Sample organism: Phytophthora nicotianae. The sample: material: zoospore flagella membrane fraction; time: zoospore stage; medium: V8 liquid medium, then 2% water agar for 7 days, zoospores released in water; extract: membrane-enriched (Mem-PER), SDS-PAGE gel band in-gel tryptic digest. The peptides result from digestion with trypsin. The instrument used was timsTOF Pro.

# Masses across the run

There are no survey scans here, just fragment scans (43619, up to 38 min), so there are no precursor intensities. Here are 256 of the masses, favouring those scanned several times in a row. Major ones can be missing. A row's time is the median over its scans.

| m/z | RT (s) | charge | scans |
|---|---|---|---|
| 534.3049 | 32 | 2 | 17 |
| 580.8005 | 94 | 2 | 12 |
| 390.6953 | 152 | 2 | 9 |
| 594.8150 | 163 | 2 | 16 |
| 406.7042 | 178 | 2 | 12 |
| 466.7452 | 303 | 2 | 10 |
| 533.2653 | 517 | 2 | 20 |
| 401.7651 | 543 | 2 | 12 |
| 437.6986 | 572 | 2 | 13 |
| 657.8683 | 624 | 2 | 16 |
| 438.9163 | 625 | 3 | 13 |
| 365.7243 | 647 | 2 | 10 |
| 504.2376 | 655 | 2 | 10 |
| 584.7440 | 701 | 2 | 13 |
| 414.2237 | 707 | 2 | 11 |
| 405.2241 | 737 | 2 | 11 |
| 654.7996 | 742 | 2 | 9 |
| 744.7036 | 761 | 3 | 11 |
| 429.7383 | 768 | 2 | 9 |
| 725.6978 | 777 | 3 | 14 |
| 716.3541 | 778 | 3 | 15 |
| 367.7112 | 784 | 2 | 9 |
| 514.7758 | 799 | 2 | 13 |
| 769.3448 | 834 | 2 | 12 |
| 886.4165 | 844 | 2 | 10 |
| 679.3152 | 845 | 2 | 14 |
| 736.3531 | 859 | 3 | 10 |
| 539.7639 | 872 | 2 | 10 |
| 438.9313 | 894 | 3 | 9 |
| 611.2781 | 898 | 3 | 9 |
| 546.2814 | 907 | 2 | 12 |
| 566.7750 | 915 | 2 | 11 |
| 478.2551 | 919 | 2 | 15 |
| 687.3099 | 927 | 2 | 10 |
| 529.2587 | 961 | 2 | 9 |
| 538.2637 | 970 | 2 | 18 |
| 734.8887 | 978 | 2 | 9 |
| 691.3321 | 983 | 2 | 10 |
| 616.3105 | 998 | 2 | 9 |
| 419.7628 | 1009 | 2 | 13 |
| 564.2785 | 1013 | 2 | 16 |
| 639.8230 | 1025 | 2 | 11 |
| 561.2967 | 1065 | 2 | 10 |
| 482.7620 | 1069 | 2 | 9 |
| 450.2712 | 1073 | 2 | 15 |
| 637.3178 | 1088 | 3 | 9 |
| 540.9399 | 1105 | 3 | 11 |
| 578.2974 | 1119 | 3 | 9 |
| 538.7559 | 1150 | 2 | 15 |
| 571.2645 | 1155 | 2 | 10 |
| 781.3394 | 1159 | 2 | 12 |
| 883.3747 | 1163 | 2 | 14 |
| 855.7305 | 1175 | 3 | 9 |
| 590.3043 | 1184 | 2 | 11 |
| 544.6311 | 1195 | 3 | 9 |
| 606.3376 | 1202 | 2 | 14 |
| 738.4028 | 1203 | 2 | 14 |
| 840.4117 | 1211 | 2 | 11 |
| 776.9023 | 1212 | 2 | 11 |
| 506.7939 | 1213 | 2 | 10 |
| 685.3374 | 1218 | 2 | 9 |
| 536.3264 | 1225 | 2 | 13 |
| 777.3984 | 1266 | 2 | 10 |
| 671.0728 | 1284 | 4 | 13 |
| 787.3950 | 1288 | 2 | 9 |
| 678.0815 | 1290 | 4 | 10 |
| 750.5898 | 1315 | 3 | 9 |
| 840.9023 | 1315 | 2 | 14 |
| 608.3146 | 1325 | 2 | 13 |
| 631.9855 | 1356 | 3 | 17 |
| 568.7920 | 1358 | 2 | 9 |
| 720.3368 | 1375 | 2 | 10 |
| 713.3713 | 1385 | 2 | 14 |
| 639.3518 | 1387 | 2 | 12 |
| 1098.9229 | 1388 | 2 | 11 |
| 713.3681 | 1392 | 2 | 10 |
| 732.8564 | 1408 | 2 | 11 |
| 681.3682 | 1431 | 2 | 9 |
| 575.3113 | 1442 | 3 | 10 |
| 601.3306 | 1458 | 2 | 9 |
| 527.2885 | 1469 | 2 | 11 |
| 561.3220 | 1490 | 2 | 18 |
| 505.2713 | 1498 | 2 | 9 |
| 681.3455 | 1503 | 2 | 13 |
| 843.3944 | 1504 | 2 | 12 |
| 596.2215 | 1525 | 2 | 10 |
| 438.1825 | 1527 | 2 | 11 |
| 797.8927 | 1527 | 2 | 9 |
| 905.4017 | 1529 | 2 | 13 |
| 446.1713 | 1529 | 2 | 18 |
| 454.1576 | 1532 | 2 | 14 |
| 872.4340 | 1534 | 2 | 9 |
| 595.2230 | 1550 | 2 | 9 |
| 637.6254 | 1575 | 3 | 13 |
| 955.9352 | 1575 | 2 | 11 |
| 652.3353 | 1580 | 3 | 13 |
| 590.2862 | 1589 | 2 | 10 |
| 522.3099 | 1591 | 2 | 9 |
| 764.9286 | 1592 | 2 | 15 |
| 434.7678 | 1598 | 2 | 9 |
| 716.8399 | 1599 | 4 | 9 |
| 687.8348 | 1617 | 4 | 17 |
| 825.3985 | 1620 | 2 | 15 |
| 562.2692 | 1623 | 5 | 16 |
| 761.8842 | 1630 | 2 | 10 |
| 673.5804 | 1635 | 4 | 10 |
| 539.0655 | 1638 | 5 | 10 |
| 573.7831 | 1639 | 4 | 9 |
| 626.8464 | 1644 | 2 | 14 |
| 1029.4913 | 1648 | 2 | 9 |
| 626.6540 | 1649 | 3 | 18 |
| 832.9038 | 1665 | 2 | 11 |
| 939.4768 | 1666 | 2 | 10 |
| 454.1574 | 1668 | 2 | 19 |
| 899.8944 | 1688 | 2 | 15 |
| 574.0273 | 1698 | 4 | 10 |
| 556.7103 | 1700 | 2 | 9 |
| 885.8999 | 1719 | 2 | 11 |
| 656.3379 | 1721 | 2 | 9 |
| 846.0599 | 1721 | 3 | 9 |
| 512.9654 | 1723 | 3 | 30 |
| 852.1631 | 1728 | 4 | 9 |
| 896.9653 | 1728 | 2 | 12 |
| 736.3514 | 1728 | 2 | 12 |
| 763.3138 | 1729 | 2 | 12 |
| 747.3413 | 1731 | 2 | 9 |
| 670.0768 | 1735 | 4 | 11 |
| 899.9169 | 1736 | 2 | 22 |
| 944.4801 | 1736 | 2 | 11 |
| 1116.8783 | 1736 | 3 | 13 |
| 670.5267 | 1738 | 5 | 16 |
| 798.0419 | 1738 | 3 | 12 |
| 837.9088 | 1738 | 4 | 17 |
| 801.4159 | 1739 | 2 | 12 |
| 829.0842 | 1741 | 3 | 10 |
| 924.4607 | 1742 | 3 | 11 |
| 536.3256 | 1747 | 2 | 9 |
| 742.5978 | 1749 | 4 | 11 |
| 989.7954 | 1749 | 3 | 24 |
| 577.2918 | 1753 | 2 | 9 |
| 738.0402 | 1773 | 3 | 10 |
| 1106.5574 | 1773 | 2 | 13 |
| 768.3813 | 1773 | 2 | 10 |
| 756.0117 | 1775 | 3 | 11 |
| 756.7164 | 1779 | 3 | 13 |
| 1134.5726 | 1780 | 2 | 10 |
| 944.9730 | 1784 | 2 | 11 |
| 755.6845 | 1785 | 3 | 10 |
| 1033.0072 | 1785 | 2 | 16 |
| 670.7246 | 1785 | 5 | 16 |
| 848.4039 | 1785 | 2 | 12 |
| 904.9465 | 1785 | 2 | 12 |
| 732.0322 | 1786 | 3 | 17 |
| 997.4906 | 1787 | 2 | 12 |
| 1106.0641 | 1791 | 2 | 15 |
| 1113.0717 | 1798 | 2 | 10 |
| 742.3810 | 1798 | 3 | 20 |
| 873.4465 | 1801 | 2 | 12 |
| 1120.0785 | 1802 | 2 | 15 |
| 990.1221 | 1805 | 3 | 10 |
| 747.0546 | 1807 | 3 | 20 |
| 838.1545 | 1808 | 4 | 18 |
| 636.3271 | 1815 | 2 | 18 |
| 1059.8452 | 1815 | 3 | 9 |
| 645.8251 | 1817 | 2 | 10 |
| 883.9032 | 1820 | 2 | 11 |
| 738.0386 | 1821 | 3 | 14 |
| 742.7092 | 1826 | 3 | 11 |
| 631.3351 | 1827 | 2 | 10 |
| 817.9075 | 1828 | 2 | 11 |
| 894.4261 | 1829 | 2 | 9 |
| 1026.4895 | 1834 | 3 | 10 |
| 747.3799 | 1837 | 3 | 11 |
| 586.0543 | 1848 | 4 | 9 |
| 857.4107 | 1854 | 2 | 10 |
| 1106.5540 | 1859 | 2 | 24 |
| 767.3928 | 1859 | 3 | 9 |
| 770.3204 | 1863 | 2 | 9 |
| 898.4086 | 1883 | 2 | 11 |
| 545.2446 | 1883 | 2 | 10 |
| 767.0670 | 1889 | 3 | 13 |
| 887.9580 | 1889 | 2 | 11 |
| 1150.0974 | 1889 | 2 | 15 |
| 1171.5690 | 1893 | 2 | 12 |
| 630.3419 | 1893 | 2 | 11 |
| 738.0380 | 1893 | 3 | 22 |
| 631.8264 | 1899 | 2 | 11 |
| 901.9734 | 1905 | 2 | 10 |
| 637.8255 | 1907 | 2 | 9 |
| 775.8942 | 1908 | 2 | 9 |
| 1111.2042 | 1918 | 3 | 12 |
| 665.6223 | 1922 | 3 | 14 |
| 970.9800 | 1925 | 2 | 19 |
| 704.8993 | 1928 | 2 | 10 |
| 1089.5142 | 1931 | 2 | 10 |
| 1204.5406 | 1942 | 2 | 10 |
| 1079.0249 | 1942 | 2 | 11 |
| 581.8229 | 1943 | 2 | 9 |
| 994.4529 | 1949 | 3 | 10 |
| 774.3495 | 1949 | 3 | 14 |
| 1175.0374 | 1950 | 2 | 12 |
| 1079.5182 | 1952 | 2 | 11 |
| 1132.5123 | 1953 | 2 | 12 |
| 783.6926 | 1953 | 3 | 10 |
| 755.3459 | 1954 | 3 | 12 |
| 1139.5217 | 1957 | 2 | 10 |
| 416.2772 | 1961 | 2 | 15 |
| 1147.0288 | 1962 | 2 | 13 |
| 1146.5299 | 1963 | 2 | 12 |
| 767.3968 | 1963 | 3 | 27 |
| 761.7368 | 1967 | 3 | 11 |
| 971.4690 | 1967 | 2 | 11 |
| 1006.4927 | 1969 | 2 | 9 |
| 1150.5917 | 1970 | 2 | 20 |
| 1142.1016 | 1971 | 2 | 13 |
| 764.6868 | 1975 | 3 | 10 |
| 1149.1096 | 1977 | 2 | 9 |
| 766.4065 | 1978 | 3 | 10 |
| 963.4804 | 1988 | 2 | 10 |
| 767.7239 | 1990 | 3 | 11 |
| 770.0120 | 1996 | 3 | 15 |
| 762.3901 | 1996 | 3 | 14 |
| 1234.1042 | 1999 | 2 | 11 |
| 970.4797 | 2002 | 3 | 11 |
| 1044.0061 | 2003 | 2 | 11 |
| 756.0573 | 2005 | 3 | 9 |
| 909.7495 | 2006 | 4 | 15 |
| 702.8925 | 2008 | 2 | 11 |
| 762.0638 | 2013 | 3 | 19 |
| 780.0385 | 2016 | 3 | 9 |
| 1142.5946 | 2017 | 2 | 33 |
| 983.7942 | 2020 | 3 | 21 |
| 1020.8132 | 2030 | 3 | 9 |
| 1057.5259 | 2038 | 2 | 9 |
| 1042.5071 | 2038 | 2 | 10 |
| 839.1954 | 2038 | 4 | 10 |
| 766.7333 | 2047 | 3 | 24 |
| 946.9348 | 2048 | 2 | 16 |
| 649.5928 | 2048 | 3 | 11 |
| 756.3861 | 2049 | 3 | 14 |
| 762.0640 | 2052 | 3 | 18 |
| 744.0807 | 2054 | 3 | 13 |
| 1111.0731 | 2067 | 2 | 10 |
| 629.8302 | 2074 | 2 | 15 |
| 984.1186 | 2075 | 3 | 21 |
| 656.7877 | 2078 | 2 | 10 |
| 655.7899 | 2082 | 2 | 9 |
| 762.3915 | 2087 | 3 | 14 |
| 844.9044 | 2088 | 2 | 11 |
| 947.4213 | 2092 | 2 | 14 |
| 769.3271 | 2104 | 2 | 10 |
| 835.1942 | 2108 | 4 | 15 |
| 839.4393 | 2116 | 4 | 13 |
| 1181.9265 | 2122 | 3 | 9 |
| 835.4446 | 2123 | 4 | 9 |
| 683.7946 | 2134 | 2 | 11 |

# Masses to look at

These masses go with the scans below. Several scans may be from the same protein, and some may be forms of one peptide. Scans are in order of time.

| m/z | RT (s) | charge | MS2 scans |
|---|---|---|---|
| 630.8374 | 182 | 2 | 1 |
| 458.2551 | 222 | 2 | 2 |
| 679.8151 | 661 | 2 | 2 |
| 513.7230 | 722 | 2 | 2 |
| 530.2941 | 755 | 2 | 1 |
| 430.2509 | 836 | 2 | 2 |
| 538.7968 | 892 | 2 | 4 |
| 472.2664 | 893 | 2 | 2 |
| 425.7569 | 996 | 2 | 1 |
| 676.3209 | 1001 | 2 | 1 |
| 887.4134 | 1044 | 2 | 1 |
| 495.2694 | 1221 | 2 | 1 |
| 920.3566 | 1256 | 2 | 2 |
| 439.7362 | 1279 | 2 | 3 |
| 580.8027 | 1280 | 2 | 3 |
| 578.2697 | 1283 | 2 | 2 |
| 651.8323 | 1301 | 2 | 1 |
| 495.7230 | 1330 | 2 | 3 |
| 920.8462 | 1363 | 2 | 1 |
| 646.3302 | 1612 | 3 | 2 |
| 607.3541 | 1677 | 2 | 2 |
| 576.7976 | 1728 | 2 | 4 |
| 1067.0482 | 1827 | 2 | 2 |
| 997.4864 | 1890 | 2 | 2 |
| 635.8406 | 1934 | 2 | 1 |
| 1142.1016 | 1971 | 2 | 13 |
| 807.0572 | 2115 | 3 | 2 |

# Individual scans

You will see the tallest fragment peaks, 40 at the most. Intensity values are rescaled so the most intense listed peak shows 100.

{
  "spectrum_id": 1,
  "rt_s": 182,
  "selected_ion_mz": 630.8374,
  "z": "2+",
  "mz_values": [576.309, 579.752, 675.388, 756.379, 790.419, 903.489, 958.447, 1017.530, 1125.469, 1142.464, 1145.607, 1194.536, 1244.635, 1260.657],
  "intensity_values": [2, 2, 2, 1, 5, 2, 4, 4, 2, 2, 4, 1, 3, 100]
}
First choice: DKNLDVASDKR
How sure: almost certain, 99%
Protein: Luminal-binding protein (L914_04062, W2LNS6)
Fragment matches:
- 1260.657: precursor
- 790.419: y_7
- 1145.607: y_10
- 1017.530: y_9
- 958.447: b_9
- 576.309: y_5
- 675.388: y_6
- 903.489: y_8
- 756.379: b_7

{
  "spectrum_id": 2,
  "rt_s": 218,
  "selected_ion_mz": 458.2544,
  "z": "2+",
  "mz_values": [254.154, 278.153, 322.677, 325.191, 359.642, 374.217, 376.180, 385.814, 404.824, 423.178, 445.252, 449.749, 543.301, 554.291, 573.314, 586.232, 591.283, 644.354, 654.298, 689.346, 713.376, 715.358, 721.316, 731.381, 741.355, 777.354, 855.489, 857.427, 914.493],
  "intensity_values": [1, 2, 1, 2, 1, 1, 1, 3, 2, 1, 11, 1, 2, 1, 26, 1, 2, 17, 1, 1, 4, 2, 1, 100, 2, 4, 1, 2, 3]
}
First choice: ALSAQAQAR
How sure: almost certain, 99%
Protein: Luminal-binding protein (L914_04062, W2LNS6)
Fragment matches:
- 731.381: y_7
- 573.314: y_5
- 644.354: y_6
- 445.252: y_4
- 713.376: y_7-H2O
- 325.191: b_4-H2O
- 374.217: y_3
- 322.677: y_6++
- 254.154: b_3-H2O
- 449.749: precursor-NH3++

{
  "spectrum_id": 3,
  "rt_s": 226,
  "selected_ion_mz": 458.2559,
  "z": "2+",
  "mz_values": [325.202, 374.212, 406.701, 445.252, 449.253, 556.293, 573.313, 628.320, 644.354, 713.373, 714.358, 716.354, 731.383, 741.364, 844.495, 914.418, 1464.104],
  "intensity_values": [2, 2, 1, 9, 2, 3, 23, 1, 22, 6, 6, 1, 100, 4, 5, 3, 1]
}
Same precursor as scan 2 and at about the same time. The peaks in common include that scan's y_3, y_4, y_5, y_6 and y_7.
First choice: ALSAQAQAR
How sure: almost certain, 99%
Protein: Luminal-binding protein (L914_04062, W2LNS6)
Fragment matches:
- 731.383: y_7
- 573.313: y_5
- 644.354: y_6
- 445.252: y_4
- 714.358: y_7-NH3
- 713.373: y_7-H2O
- 556.293: y_5-NH3
- 374.212: y_3
- 449.253: precursor-H2O++

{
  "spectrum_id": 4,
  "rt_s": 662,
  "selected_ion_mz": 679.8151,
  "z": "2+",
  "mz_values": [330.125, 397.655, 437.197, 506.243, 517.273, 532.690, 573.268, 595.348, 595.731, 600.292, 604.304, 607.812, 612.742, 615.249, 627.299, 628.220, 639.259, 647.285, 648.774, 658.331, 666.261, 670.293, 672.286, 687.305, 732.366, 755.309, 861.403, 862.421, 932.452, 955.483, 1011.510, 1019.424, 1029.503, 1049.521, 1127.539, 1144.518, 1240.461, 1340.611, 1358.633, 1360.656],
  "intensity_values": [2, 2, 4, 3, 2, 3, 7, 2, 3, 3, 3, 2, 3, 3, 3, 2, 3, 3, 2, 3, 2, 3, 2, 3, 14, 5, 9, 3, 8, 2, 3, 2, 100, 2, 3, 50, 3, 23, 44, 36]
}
First choice: DVDPAEQSDVQR
How sure: almost certain, 99%
Protein: Uncharacterized protein (L915_04546, W2HBT7)
Fragment matches:
- 1029.503: y_9
- 1144.518: y_10
- 732.366: y_6
- 861.403: y_7
- 932.452: y_8
- 755.309: b_7
- 604.304: y_5
- 506.243: y_9-H2O++
- 517.273: y_4
- 330.125: b_3

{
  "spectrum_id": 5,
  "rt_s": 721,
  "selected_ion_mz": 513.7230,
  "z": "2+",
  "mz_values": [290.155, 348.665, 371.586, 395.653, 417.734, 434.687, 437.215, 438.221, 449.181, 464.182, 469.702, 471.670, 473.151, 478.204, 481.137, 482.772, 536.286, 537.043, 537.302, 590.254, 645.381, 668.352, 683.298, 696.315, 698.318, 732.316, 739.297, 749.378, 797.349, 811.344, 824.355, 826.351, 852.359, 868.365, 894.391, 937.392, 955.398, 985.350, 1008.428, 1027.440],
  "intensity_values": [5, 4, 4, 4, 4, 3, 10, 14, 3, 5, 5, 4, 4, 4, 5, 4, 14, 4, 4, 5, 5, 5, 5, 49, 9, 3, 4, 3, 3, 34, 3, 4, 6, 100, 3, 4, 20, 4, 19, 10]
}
First choice: ASGDC[+57.0215]VFDR
How sure: almost certain, 99%
Protein: Uncharacterized protein (AM587_10007750, A0A0W8BYD4)
Fragment matches:
- 868.365: y_7
- 696.315: y_5
- 811.344: y_6
- 955.398: y_8
- 536.286: y_4
- 437.215: y_3
- 348.665: y_5++
- 937.392: y_8-H2O
- 478.204: y_8++
- 473.151: b_5-H2O
- 434.687: y_7++

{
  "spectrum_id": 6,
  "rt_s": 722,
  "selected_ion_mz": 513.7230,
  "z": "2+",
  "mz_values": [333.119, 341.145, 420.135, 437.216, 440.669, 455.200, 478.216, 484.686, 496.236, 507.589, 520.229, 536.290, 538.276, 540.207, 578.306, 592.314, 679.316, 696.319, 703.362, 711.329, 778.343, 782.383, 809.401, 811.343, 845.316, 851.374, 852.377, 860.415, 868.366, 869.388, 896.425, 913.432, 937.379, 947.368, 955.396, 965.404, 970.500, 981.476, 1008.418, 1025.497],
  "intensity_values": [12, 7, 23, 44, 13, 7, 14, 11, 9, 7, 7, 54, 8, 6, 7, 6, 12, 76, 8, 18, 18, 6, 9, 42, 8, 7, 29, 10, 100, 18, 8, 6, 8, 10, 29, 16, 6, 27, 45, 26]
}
Same precursor as scan 5 and at about the same time. Shared peaks include that scan's y_3, y_4, y_5, y_6, y_7 and y_8.
First choice: ASGDC[+57.0215]VFDR
How sure: almost certain, 99%
Protein: Uncharacterized protein (AM587_10007750, A0A0W8BYD4)
Fragment matches:
- 868.366: y_7
- 696.319: y_5
- 536.290: y_4
- 437.216: y_3
- 811.343: y_6
- 955.396: y_8
- 937.379: y_8-H2O

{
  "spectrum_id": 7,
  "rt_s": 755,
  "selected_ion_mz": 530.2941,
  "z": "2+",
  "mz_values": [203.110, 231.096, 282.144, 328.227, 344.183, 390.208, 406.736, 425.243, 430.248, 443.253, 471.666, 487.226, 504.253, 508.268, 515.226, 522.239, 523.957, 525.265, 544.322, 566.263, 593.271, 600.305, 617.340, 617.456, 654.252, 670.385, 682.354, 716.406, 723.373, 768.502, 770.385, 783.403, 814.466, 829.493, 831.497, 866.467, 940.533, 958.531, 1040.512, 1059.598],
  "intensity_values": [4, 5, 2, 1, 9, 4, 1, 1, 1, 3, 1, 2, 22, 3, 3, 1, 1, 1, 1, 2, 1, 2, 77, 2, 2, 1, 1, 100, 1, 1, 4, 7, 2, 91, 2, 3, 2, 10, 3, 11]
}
First choice: TEIVINNTR
How sure: almost certain, 99%
Protein: Dynein-1, subspecies f (AM587_10017436, A0A0W8CJY9)
Fragment matches:
- 716.406: y_6
- 829.493: y_7
- 617.340: y_5
- 504.253: y_4
- 958.531: y_8
- 344.183: b_3
- 231.096: b_2
- 390.208: y_3
- 443.253: b_4
- 600.305: y_5-NH3
- 487.226: y_4-NH3
- 940.533: y_8-H2O
- 406.736: y_7-NH3++
- 425.243: b_4-H2O
- 670.385: b_6

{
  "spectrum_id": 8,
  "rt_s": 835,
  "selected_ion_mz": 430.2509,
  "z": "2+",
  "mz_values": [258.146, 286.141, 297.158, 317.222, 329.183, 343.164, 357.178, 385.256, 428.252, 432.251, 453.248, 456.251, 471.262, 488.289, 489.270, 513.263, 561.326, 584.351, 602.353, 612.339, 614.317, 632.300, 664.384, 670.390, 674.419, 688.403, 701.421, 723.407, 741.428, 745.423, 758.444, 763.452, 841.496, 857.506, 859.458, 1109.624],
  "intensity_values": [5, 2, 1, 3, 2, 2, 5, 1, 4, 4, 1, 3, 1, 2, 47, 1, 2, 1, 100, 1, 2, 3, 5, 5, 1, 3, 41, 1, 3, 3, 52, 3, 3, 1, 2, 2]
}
First choice: TGVLGDAVK
How sure: almost certain, 99%
Protein: Large ribosomal subunit protein eL22 (AM587_10015242, A0A0W8DTU5)
Fragment matches:
- 602.353: y_6
- 758.444: y_8
- 489.270: y_5
- 701.421: y_7
- 357.178: internal-LGDA
- 258.146: b_3
- 428.252: b_5
- 432.251: y_4
- 317.222: y_3
- 343.164: internal-GDAV
- 614.317: b_7
- 286.141: internal-LGD
- 471.262: y_5-H2O

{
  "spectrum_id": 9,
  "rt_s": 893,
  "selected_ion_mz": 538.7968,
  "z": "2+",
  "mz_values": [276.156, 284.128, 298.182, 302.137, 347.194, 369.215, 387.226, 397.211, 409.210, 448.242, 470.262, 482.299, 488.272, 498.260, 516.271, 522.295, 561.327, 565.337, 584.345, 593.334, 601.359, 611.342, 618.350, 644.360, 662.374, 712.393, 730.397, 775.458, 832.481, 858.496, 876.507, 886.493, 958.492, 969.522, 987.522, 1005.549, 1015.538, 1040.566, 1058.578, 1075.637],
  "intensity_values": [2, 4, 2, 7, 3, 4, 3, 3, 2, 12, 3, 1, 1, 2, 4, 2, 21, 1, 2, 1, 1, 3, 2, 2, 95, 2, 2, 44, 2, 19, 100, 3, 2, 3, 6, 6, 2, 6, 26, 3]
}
First choice: AETITITAEK
How sure: almost certain, 99%
Protein: Luminal-binding protein (L914_04062, W2LNS6)
Fragment matches:
- 876.507: y_8
- 662.374: y_6
- 775.458: y_7
- 561.327: y_5
- 858.496: y_8-H2O
- 448.242: y_4
- 302.137: b_3
- 1005.549: y_9
- 516.271: b_5
- 284.128: b_3-H2O
- 397.211: b_4-H2O
- 347.194: y_3
- 611.342: b_6-H2O
- 387.226: internal-TITA
- 498.260: b_5-H2O
- 712.393: b_7-H2O
- 276.156: y_2
- 644.360: y_6-H2O
- 730.397: b_7
- 488.272: a_5

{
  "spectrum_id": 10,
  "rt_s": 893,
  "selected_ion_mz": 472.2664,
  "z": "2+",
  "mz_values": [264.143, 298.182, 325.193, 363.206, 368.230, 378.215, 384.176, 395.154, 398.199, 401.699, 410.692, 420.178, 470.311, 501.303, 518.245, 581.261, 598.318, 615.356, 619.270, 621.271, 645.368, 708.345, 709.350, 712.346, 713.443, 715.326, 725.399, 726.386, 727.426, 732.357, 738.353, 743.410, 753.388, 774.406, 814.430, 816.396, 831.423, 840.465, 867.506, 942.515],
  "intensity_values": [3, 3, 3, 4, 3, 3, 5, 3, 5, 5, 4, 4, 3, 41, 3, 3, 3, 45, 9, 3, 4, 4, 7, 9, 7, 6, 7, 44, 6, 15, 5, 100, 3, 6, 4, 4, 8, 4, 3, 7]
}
First choice: SLQNPLGSK
How sure: highly likely, 90%
Protein: Uncharacterized protein (AM587_10007750, A0A0W8BYD4)
Fragment matches:
- 743.410: y_7
- 615.356: y_6
- 726.386: y_7-NH3
- 501.303: y_5
- 725.399: y_7-H2O
- 363.206: y_7-H2O++
- 598.318: y_6-NH3

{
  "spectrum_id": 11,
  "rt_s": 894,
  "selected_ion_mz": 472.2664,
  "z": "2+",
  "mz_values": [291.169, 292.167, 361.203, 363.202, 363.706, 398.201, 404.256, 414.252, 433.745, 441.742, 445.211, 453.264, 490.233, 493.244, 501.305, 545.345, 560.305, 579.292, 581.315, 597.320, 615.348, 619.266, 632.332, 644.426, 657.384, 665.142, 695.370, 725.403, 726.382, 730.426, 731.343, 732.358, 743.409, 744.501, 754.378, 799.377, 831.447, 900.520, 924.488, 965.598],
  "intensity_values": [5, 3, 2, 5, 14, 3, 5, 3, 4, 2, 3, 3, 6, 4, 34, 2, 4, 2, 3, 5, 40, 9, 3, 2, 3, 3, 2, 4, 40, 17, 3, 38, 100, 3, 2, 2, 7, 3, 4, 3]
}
The same precursor as scan 10 and at about the same time. Shared peaks include that scan's y_5, y_6 and y_7.
First choice: SLQNPLGSK
How sure: almost certain, 99%
Protein: Uncharacterized protein (AM587_10007750, A0A0W8BYD4)
Fragment matches:
- 743.409: y_7
- 615.348: y_6
- 726.382: y_7-NH3
- 501.305: y_5
- 404.256: y_4
- 291.169: y_3
- 363.202: y_7-H2O++
- 725.403: y_7-H2O

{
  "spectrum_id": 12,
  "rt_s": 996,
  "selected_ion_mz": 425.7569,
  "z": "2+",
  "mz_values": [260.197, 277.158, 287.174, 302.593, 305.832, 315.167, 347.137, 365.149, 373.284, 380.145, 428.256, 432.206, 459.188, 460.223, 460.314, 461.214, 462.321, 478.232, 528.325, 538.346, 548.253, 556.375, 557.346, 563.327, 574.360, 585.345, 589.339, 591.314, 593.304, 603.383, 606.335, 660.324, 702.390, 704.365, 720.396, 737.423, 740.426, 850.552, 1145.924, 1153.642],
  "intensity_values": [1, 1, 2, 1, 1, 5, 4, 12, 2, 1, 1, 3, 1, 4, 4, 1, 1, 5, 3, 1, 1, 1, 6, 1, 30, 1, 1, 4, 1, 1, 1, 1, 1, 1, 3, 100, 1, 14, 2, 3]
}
First choice: IYNSLIK
How sure: more likely than not, 80%
Next best: IYNSILK (less likely, 15%)
I/L variants: identical fragment masses.
Protein: Dynein-1, subspecies f (AM587_10017436, A0A0W8CJY9)
Fragment matches for the leading candidate:
- 737.423: y_6
- 574.360: y_5
- 365.149: internal-YNS
- 315.167: internal-NSL
- 478.232: b_4
- 460.314: y_4
- 591.314: b_5
- 347.137: internal-YNS-H2O
- 460.223: b_4-H2O
- 720.396: y_6-NH3
- 373.284: y_3
- 260.197: y_2
- 428.256: internal-NSLI
- 461.214: b_4-NH3
- 277.158: b_2

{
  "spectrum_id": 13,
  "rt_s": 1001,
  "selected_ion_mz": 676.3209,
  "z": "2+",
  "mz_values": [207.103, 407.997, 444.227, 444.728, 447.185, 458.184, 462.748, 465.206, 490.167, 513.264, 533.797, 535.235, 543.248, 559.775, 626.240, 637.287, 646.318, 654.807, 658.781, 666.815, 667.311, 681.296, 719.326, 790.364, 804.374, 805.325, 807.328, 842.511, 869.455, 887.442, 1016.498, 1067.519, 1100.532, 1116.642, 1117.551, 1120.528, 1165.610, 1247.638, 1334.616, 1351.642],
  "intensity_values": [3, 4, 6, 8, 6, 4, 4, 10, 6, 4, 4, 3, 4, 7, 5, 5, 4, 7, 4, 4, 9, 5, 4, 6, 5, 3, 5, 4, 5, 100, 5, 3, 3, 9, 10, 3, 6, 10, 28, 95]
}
First choice: YATEPNEIC[+57.0215]VR
How sure: highly likely, 90%
Protein: Dynein-1, subspecies f (AM587_10017436, A0A0W8CJY9)
Fragment matches:
- 887.442: y_7
- 1351.642: precursor
- 465.206: b_4
- 1117.551: y_9
- 667.311: precursor-H2O++
- 444.227: y_7++
- 447.185: b_4-H2O
- 1016.498: y_8
- 869.455: y_7-H2O
- 805.325: b_7
- 1100.532: y_9-NH3

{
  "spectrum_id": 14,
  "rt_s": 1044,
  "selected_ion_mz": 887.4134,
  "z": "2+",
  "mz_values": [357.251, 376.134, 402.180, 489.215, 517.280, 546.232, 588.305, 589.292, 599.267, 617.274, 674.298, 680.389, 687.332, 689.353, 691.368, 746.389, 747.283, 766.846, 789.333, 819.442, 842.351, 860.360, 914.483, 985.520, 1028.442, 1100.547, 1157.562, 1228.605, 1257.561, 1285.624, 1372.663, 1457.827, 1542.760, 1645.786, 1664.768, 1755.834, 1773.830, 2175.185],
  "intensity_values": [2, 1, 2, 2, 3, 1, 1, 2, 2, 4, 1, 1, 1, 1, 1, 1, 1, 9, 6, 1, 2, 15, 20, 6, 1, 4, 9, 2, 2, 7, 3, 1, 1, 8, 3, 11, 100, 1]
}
First choice: GAIC[+57.0215]SGAGDAPAGTAC[+57.0215]PLK
How sure: almost certain, 99%
Protein: Uncharacterized protein (L915_15067, W2G7Z7)
Fragment matches:
- 1773.830: precursor
- 914.483: y_9
- 860.360: b_10
- 1157.562: y_12
- 766.846: y_16++
- 1645.786: y_17
- 1285.624: y_14
- 985.520: y_10
- 789.333: b_9
- 617.274: b_7
- 1100.547: y_11
- 1372.663: y_15
- 517.280: y_4
- 489.215: b_5
- 1228.605: y_13
- 599.267: b_7-H2O
- 842.351: b_10-H2O
- 357.251: y_3
- 1257.561: b_15
- 402.180: b_4
- 546.232: b_6
- 674.298: b_8
- 746.389: y_7
- 1028.442: b_12

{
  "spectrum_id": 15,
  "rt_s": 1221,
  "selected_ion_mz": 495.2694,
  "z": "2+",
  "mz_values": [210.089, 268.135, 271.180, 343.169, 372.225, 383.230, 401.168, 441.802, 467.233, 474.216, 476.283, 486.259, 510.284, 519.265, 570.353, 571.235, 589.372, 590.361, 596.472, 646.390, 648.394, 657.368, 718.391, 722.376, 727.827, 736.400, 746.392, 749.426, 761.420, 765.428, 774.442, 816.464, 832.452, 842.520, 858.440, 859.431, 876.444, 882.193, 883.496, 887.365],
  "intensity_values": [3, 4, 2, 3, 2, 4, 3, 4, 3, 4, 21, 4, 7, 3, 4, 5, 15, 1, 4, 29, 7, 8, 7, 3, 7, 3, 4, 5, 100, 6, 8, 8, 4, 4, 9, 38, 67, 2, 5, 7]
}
First choice: LDDGLSTLR
How sure: almost certain, 99%
Protein: Dynein-1, subspecies f (AM587_10017436, A0A0W8CJY9)
Fragment matches:
- 761.420: y_7
- 876.444: y_8
- 646.390: y_6
- 476.283: y_4
- 589.372: y_5
- 858.440: y_8-H2O
- 486.259: precursor-H2O++
- 401.168: b_4
- 372.225: y_3-NH3
- 271.180: y_2-NH3

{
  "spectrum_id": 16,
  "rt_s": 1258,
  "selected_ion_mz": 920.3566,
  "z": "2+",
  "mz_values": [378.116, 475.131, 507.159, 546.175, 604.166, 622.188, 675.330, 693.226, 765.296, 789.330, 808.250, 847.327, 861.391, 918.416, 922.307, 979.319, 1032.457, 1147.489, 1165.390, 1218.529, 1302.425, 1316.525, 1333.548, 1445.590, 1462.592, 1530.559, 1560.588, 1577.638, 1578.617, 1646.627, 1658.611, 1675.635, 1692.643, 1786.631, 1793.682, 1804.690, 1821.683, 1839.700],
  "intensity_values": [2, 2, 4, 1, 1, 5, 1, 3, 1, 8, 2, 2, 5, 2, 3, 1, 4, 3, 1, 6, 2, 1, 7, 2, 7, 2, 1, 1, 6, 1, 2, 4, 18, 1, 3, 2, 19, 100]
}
First choice: YFNIHDAGNDADEDDE
How sure: almost certain, 99%
Protein: Large ribosomal subunit protein eL22 (AM587_10015242, A0A0W8DTU5)
Fragment matches:
- 1839.700: precursor
- 1692.643: b_15
- 789.330: b_14++
- 1333.548: b_12
- 1462.592: b_13
- 1218.529: b_11
- 861.391: b_7
- 622.188: y_5
- 1032.457: b_9
- 507.159: y_4
- 1675.635: b_15-NH3
- 693.226: y_6
- 922.307: y_8
- 1147.489: b_10
- 1445.590: b_13-NH3
- 378.116: y_3
- 1302.425: y_12
- 918.416: b_8
- 1658.611: y_15-H2O
- 475.131: internal-DEDD
- 808.250: y_7
- 675.330: b_5
- 979.319: y_9
- 1577.638: b_14
- 1560.588: b_14-NH3
- 604.166: y_5-H2O
- 1316.525: b_12-NH3
- 765.296: y_14++
- 1165.390: y_11

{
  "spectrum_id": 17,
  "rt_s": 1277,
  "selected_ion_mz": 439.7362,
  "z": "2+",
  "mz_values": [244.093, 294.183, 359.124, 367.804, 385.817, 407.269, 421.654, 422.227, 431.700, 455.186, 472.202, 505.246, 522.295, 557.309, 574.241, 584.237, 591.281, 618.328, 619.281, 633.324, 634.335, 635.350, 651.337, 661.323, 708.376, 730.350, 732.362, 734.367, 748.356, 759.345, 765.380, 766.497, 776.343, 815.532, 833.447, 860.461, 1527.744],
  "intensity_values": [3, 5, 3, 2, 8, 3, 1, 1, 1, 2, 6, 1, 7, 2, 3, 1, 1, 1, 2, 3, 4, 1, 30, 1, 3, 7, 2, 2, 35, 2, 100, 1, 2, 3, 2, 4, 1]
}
First choice: LNEDLFK
How sure: almost certain, 99%
Protein: Luminal-binding protein (L914_04062, W2LNS6)
Fragment matches:
- 765.380: y_6
- 748.356: y_6-NH3
- 651.337: y_5
- 522.295: y_4
- 472.202: b_4
- 294.183: y_2
- 407.269: y_3
- 359.124: internal-NED
- 244.093: internal-NE
- 633.324: y_5-H2O
- 455.186: b_4-NH3
- 732.362: b_6

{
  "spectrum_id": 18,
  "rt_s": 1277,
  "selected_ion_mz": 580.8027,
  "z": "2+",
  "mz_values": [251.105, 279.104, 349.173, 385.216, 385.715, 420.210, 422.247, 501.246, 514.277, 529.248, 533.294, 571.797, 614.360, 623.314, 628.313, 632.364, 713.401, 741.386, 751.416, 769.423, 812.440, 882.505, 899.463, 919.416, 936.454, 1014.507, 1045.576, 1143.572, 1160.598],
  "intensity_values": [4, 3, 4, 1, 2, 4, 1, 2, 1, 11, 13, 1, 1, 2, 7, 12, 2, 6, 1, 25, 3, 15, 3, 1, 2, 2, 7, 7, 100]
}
First choice: DYLHVIASDK
How sure: almost certain, 99%
Protein: Large ribosomal subunit protein eL22 (AM587_10015242, A0A0W8DTU5)
Fragment matches:
- 1160.598: precursor
- 769.423: y_7
- 882.505: y_8
- 533.294: y_5
- 632.364: y_6
- 529.248: b_4
- 628.313: b_5
- 1045.576: y_9
- 741.386: b_6
- 420.210: y_4
- 349.173: y_3
- 251.105: a_2
- 899.463: b_8
- 812.440: b_7
- 1014.507: b_9
- 501.246: a_4
- 713.401: a_6
- 751.416: y_7-H2O
- 571.797: precursor-H2O++
- 614.360: y_6-H2O
- 514.277: y_9-H2O++
- 385.216: y_7++

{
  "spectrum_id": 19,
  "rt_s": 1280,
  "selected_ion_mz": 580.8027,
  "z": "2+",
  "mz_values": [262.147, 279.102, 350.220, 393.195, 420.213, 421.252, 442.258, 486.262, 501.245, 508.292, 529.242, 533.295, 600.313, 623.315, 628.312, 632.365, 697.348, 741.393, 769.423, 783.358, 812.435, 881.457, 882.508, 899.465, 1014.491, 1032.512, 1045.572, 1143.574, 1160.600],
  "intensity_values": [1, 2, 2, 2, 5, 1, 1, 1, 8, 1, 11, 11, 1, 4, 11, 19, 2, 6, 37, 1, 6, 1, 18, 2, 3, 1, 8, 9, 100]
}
The same precursor as scan 18 and at about the same time. The peaks in common include scan 18's b_8, b_9, y_4, y_5, y_6, y_7, y_8 and y_9.
First choice: DYLHVIASDK
How sure: almost certain, 99%
Protein: Large ribosomal subunit protein eL22 (AM587_10015242, A0A0W8DTU5)
Fragment matches:
- 1160.600: precursor
- 769.423: y_7
- 632.365: y_6
- 882.508: y_8
- 628.312: b_5
- 533.295: y_5
- 529.242: b_4
- 1045.572: y_9
- 501.245: a_4
- 812.435: b_7
- 741.393: b_6
- 420.213: y_4
- 1014.491: b_9
- 279.102: b_2
- 350.220: internal-LHV
- 899.465: b_8
- 600.313: a_5
- 881.457: b_8-H2O

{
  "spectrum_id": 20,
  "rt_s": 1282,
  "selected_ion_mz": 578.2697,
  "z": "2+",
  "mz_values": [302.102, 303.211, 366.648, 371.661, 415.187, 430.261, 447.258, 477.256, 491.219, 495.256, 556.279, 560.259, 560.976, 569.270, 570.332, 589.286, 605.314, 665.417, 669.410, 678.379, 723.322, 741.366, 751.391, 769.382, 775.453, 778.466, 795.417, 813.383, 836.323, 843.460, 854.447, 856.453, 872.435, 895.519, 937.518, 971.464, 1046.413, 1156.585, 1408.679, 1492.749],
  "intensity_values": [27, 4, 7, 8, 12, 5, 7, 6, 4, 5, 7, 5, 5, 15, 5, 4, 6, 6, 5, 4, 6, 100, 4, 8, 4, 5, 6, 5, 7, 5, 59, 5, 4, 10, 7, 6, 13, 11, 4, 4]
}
First choice: DGELYMGSVGK
How sure: highly likely, 90%
Protein: Soluble calcium-activated nucleotidase 1 (L917_11914, W2KVC1)
Fragment matches:
- 741.366: y_7
- 854.447: y_8
- 302.102: b_3
- 569.270: precursor-H2O++
- 415.187: b_4
- 447.258: y_5
- 303.211: y_3

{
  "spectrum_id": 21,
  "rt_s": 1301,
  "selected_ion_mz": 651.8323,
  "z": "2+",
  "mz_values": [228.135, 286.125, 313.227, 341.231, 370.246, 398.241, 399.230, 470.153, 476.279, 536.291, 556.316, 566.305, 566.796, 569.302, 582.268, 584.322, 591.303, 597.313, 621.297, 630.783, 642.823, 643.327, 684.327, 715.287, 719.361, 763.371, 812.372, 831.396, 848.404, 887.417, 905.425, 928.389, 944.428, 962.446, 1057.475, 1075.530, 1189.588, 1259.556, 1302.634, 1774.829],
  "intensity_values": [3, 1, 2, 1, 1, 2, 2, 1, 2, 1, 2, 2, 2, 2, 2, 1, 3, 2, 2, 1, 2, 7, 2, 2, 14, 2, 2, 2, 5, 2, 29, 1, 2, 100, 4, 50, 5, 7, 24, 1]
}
First choice: GGILGGEQDDLTK
How sure: almost certain, 99%
Protein: Luminal-binding protein (L914_04062, W2LNS6)
Fragment matches:
- 962.446: y_9
- 1075.530: y_10
- 905.425: y_8
- 719.361: y_6
- 848.404: y_7
- 228.135: b_3
- 591.303: y_5
- 944.428: y_9-H2O
- 887.417: y_8-H2O
- 642.823: precursor-H2O++
- 398.241: b_5
- 370.246: a_5

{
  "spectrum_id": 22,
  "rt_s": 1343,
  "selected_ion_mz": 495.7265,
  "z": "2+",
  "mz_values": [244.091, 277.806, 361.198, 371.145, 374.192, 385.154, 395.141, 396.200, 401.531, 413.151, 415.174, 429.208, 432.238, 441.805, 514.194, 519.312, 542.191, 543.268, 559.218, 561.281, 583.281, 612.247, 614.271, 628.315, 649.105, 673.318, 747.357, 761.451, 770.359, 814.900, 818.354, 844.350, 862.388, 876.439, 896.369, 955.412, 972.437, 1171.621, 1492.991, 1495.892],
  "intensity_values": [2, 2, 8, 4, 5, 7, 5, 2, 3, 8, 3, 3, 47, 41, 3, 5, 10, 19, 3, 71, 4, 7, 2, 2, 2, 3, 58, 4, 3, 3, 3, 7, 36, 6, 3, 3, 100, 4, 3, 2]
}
First choice: QDWEAWR
How sure: almost certain, 99%
Protein: Uncharacterized protein (AM587_10007750, A0A0W8BYD4)
Fragment matches:
- 561.281: y_4
- 747.357: y_5
- 432.238: y_3
- 862.388: y_6
- 543.268: y_4-H2O
- 542.191: b_4-NH3
- 413.151: b_3-NH3
- 361.198: y_2
- 612.247: b_5-H2O
- 559.218: b_4
- 244.091: b_2

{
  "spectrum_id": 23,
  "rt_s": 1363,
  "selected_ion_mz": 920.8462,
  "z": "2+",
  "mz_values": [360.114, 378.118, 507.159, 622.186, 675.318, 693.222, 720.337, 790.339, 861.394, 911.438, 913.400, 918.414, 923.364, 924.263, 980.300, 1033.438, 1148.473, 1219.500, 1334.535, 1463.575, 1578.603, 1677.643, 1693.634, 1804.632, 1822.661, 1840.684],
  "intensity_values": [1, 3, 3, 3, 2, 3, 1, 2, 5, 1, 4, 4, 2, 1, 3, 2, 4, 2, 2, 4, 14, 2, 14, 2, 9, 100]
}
Compared with scan 16, the neutral mass is about 0.98 Da heavier. The peaks in common include that scan's b_5, b_7, b_8, y_3, y_4, y_5 and y_6. Moved by the same mass: scan 16's b_9 to 1033.438, b_10 to 1148.473, b_11 to 1219.500, b_12 to 1334.535, b_13 to 1463.575.
First choice: YFNIHDAGN[+0.9840]DADEDDE
How sure: almost certain, 99%
Protein: Large ribosomal subunit protein eL22 (AM587_10015242, A0A0W8DTU5)
Fragment matches:
- 1840.684: precursor
- 1693.634: b_15
- 1578.603: b_14
- 861.394: b_7
- 1148.473: b_10
- 918.414: b_8
- 1463.575: b_13
- 980.300: y_9
- 507.159: y_4
- 693.222: y_6
- 378.118: y_3
- 622.186: y_5
- 1219.500: b_11
- 675.318: b_5
- 1334.535: b_12
- 1677.643: y_15
- 1033.438: b_9

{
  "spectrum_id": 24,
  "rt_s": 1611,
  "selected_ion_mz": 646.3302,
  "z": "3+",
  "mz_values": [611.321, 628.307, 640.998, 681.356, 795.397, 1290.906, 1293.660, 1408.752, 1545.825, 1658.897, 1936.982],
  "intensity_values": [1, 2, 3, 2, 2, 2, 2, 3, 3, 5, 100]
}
Against scan 18, this peptide measures about 776.38 Da heavier. Shared peaks include scan 18's b_5. Moved by the same mass: that scan's y_6 to 1408.752 (y_12 here), y_7 to 1545.825 (y_13 here), y_8 to 1658.897 (y_14 here).
First choice: DYLHVIASDKNTYELR
How sure: highly likely, 90%
Protein: Large ribosomal subunit protein eL22 (AM587_10015242, A0A0W8DTU5)
Fragment matches:
- 1936.982: precursor
- 1658.897: y_14
- 1408.752: y_12
- 1545.825: y_13
- 795.397: y_6
- 681.356: y_5
- 628.307: b_5

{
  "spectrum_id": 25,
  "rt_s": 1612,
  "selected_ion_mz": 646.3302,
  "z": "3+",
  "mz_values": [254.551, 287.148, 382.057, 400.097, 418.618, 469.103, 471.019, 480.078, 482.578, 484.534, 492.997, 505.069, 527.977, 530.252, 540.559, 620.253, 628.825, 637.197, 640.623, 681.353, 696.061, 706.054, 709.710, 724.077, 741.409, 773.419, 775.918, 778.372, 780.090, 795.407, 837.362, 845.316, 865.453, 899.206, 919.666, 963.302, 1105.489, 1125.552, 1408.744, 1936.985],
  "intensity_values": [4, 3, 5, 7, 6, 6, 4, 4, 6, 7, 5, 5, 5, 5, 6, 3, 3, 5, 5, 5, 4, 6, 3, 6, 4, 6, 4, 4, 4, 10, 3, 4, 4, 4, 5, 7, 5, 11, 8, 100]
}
The same precursor as scan 24 and at about the same time. The peaks in common include scan 24's y_5, y_6 and y_12.
First choice: DYLHVIASDKNTYELR
How sure: highly likely, 90%
Protein: Large ribosomal subunit protein eL22 (AM587_10015242, A0A0W8DTU5)
Fragment matches:
- 1936.985: precursor
- 1125.552: y_9
- 795.407: y_6
- 1408.744: y_12
- 773.419: y_13++
- 681.353: y_5
- 778.372: y_6-NH3
- 741.409: b_6
- 628.825: b_11++

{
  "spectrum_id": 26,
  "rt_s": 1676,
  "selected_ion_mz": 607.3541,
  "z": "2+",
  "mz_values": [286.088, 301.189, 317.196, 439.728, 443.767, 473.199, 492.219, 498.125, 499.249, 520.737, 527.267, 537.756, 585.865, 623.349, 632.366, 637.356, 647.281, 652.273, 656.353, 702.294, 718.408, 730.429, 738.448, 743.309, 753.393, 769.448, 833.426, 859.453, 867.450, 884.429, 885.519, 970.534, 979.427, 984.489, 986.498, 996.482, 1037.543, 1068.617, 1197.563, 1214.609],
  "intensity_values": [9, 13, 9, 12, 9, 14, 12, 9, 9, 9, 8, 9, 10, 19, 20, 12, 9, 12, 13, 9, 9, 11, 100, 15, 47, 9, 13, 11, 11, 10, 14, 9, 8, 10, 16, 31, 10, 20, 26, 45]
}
First choice: VASAFPQLVGPK
How sure: highly likely, 90%
Protein: Dynein-1, subspecies f (AM587_10017436, A0A0W8CJY9)
Fragment matches:
- 738.448: y_7
- 885.519: y_8
- 301.189: y_3
- 970.534: b_10

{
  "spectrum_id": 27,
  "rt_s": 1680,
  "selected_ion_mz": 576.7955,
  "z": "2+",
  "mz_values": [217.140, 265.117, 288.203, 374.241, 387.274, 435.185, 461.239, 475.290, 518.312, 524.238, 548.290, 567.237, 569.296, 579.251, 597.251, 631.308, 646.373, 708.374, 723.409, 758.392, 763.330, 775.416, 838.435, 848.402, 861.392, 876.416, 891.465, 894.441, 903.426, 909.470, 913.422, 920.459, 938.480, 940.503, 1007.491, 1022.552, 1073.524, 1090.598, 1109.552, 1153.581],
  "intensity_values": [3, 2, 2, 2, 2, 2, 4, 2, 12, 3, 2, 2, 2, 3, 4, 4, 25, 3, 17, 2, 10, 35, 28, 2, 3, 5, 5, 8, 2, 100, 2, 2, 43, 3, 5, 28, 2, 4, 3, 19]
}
First choice: DVYEQMVLR
How sure: almost certain, 99%
Protein: Uncharacterized protein (AM587_10007750, A0A0W8BYD4)
Fragment matches:
- 938.480: y_7
- 775.416: y_6
- 646.373: y_5
- 518.312: y_4
- 288.203: y_2
- 758.392: y_6-NH3
- 387.274: y_3
Looks chimeric with: MLADFTTLNK (2+, m/z 577.30): y_3 374.241, y_4 475.290, y_6 723.409, y_7 838.435, y_8 909.470, b_9 1007.491, y_9 1022.552

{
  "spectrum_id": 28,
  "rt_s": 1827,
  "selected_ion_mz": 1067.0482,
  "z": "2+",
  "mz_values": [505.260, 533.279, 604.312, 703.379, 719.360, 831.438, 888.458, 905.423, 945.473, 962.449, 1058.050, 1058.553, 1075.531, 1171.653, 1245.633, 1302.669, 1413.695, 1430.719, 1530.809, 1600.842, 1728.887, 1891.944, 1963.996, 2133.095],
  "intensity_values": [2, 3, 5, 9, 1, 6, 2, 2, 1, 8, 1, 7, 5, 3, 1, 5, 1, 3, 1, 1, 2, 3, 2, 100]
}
Compared with scan 21, this peptide measures about 830.43 Da heavier. Shared peaks include scan 21's y_6, y_8, y_9 and y_10. Shifted by that mass: that scan's b_3 to 1058.553 (b_12 here).
First choice: AVAYGAAVQGGILGGEQDDLTK
How sure: almost certain, 99%
Protein: Luminal-binding protein (L914_04062, W2LNS6)
Fragment matches:
- 2133.095: precursor
- 703.379: b_8
- 962.449: y_9
- 1058.553: b_12
- 831.438: b_9
- 1075.531: y_10
- 1302.669: y_13
- 604.312: b_7
- 533.279: b_6
- 1891.944: y_19
- 1171.653: b_13
- 1430.719: y_14
- 905.423: y_8
- 888.458: b_10
- 1728.887: y_18
- 1058.050: precursor-H2O++
- 719.360: y_6
- 1413.695: y_14-NH3
- 1245.633: y_12
- 1600.842: y_16
- 945.473: b_11

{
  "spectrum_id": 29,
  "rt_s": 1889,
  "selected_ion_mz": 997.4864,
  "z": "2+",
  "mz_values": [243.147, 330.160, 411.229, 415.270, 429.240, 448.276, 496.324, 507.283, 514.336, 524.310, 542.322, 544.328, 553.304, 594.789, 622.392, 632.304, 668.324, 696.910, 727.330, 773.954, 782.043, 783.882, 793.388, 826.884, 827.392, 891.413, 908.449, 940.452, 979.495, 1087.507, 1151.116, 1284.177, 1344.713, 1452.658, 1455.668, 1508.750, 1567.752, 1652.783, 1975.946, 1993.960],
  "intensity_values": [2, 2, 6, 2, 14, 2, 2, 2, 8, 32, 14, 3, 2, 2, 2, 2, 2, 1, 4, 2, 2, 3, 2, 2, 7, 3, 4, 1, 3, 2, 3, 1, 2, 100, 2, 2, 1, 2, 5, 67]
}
First choice: VLESIPC[+57.0215]TDALENDYVR
How sure: highly likely, 90%
Protein: Uncharacterized protein (L915_04546, W2HBT7)
Fragment matches:
- 1452.658: y_12
- 524.310: b_5-H2O
- 542.322: b_5
- 429.240: b_4
- 411.229: b_4-H2O
- 908.449: y_7
- 979.495: y_8
- 891.413: y_15++
- 826.884: y_14++
- 1652.783: y_14

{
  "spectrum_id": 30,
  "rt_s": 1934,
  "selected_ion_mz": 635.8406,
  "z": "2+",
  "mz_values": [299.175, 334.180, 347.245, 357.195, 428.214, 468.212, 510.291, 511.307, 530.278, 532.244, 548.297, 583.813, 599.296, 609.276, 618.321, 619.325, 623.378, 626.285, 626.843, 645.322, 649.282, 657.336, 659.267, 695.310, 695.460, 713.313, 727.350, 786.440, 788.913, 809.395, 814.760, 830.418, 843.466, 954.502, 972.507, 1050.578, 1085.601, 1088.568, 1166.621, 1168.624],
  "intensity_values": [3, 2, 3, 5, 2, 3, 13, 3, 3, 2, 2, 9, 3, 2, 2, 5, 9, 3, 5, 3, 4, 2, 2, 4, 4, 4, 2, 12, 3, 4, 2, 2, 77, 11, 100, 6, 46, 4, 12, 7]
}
First choice: NALEGYLYSLK
How sure: almost certain, 99%
Protein: Luminal-binding protein (L914_04062, W2LNS6)
Fragment matches:
- 972.507: y_8
- 843.466: y_7
- 1085.601: y_9
- 510.291: y_4
- 786.440: y_6
- 954.502: y_8-H2O
- 623.378: y_5
- 626.843: precursor-H2O++
- 299.175: b_3
- 468.212: b_5-NH3
- 334.180: internal-GYL
- 428.214: b_4

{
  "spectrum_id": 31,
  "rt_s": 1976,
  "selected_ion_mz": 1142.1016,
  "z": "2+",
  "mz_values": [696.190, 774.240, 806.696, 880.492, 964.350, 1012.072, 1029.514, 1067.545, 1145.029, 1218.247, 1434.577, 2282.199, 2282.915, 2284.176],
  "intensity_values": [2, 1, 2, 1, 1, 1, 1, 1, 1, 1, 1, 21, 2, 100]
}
First choice: unidentified

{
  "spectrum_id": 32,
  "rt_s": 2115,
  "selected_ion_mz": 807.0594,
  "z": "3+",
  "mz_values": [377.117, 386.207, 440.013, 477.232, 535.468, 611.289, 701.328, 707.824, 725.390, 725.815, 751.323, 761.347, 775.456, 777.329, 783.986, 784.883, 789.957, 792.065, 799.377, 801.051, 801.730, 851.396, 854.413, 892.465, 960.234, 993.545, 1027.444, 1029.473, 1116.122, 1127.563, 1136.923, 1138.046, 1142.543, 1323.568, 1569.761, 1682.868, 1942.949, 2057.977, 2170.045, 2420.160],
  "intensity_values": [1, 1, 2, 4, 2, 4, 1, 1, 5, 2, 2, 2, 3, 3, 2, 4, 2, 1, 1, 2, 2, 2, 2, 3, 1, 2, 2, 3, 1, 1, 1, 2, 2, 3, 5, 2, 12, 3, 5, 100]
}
First choice: FTIDC[+57.0215]TIPVDDHVLDPASFEK
How sure: about even, 45%
Protein: Large ribosomal subunit protein eL22 (AM587_10015242, A0A0W8DTU5), if the peptide is right
Fragment matches:
- 1942.949: y_17
- 784.883: y_14++
- 477.232: b_4
- 1029.473: y_18++
- 2057.977: y_18
- 801.051: precursor-H2O+++
- 851.396: b_7
- 707.824: b_12++

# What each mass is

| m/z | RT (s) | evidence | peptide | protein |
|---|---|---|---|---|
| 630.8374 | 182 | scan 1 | DKNLDVASDKR | Luminal-binding protein (W2LNS6) |
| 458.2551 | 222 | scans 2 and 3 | ALSAQAQAR | Luminal-binding protein (W2LNS6) |
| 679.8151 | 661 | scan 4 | DVDPAEQSDVQR | Uncharacterized protein (W2HBT7) |
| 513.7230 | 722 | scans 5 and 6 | ASGDC[+57.0215]VFDR | Uncharacterized protein (A0A0W8BYD4) |
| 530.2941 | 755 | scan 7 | TEIVINNTR | Dynein-1, subspecies f (A0A0W8CJY9) |
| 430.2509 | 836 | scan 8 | TGVLGDAVK | Large ribosomal subunit protein eL22 (A0A0W8DTU5) |
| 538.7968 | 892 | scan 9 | AETITITAEK | Luminal-binding protein (W2LNS6) |
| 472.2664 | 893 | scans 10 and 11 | SLQNPLGSK | Uncharacterized protein (A0A0W8BYD4) |
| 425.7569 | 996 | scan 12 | IYNSLIK (I or L uncertain) | Dynein-1, subspecies f (A0A0W8CJY9) |
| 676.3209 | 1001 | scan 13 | YATEPNEIC[+57.0215]VR | Dynein-1, subspecies f (A0A0W8CJY9) |
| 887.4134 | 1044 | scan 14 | GAIC[+57.0215]SGAGDAPAGTAC[+57.0215]PLK | Uncharacterized protein (W2G7Z7) |
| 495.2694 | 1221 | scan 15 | LDDGLSTLR | Dynein-1, subspecies f (A0A0W8CJY9) |
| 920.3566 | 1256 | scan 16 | YFNIHDAGNDADEDDE | Large ribosomal subunit protein eL22 (A0A0W8DTU5) |
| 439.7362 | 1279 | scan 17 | LNEDLFK | Luminal-binding protein (W2LNS6) |
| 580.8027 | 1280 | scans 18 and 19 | DYLHVIASDK | Large ribosomal subunit protein eL22 (A0A0W8DTU5) |
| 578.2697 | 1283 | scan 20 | DGELYMGSVGK | Soluble calcium-activated nucleotidase 1 (W2KVC1) |
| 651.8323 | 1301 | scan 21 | GGILGGEQDDLTK | Luminal-binding protein (W2LNS6) |
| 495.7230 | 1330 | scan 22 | QDWEAWR | Uncharacterized protein (A0A0W8BYD4) |
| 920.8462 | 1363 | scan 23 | YFNIHDAGN[+0.9840]DADEDDE | Large ribosomal subunit protein eL22 (A0A0W8DTU5) |
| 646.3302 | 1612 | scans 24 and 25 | DYLHVIASDKNTYELR | Large ribosomal subunit protein eL22 (A0A0W8DTU5) |
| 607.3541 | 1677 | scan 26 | VASAFPQLVGPK | Dynein-1, subspecies f (A0A0W8CJY9) |
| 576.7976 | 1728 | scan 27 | DVYEQMVLR | Uncharacterized protein (A0A0W8BYD4) |
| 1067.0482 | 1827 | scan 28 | AVAYGAAVQGGILGGEQDDLTK | Luminal-binding protein (W2LNS6) |
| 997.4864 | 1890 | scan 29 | VLESIPC[+57.0215]TDALENDYVR | Uncharacterized protein (W2HBT7) |
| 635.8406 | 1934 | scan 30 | NALEGYLYSLK | Luminal-binding protein (W2LNS6) |
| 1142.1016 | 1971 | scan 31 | not assigned | - |
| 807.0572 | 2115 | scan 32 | FTIDC[+57.0215]TIPVDDHVLDPASFEK (only a guess) | Large ribosomal subunit protein eL22 (A0A0W8DTU5), if the peptide is right |

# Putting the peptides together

- Scans 1, 2, 3, 9, 17, 21, 28 and 30: 7 peptides of Luminal-binding protein (L914_04062, W2LNS6). These scans cover residues 274-284, 299-307, 331-337, 394-415, 524-533 and 566-576 of its 658 residues.
- Scans 4 and 29: 2 peptides of Uncharacterized protein (L915_04546, W2HBT7). These scans cover residues 27-43 and 84-95 of its 589 residues.
- Scans 5, 6, 10, 11, 22 and 27: 4 peptides of Uncharacterized protein (AM587_10007750, A0A0W8BYD4). These scans cover residues 22-30, 40-48, 70-78 and 124-130 of its 201 residues.
- Scans 7, 12, 13, 15 and 26: 5 peptides of Dynein-1, subspecies f (AM587_10017436, A0A0W8CJY9). These scans cover residues 25-36, 41-51, 2652-2658, 3112-3120 and 3705-3713 of its 4551 residues.
- Scans 8, 16, 18, 19, 23, 24 and 25: 4 peptides of Large ribosomal subunit protein eL22 (AM587_10015242, A0A0W8DTU5). These scans cover residues 51-59 and 95-126 of its 126 residues. Scan 32 may belong here too.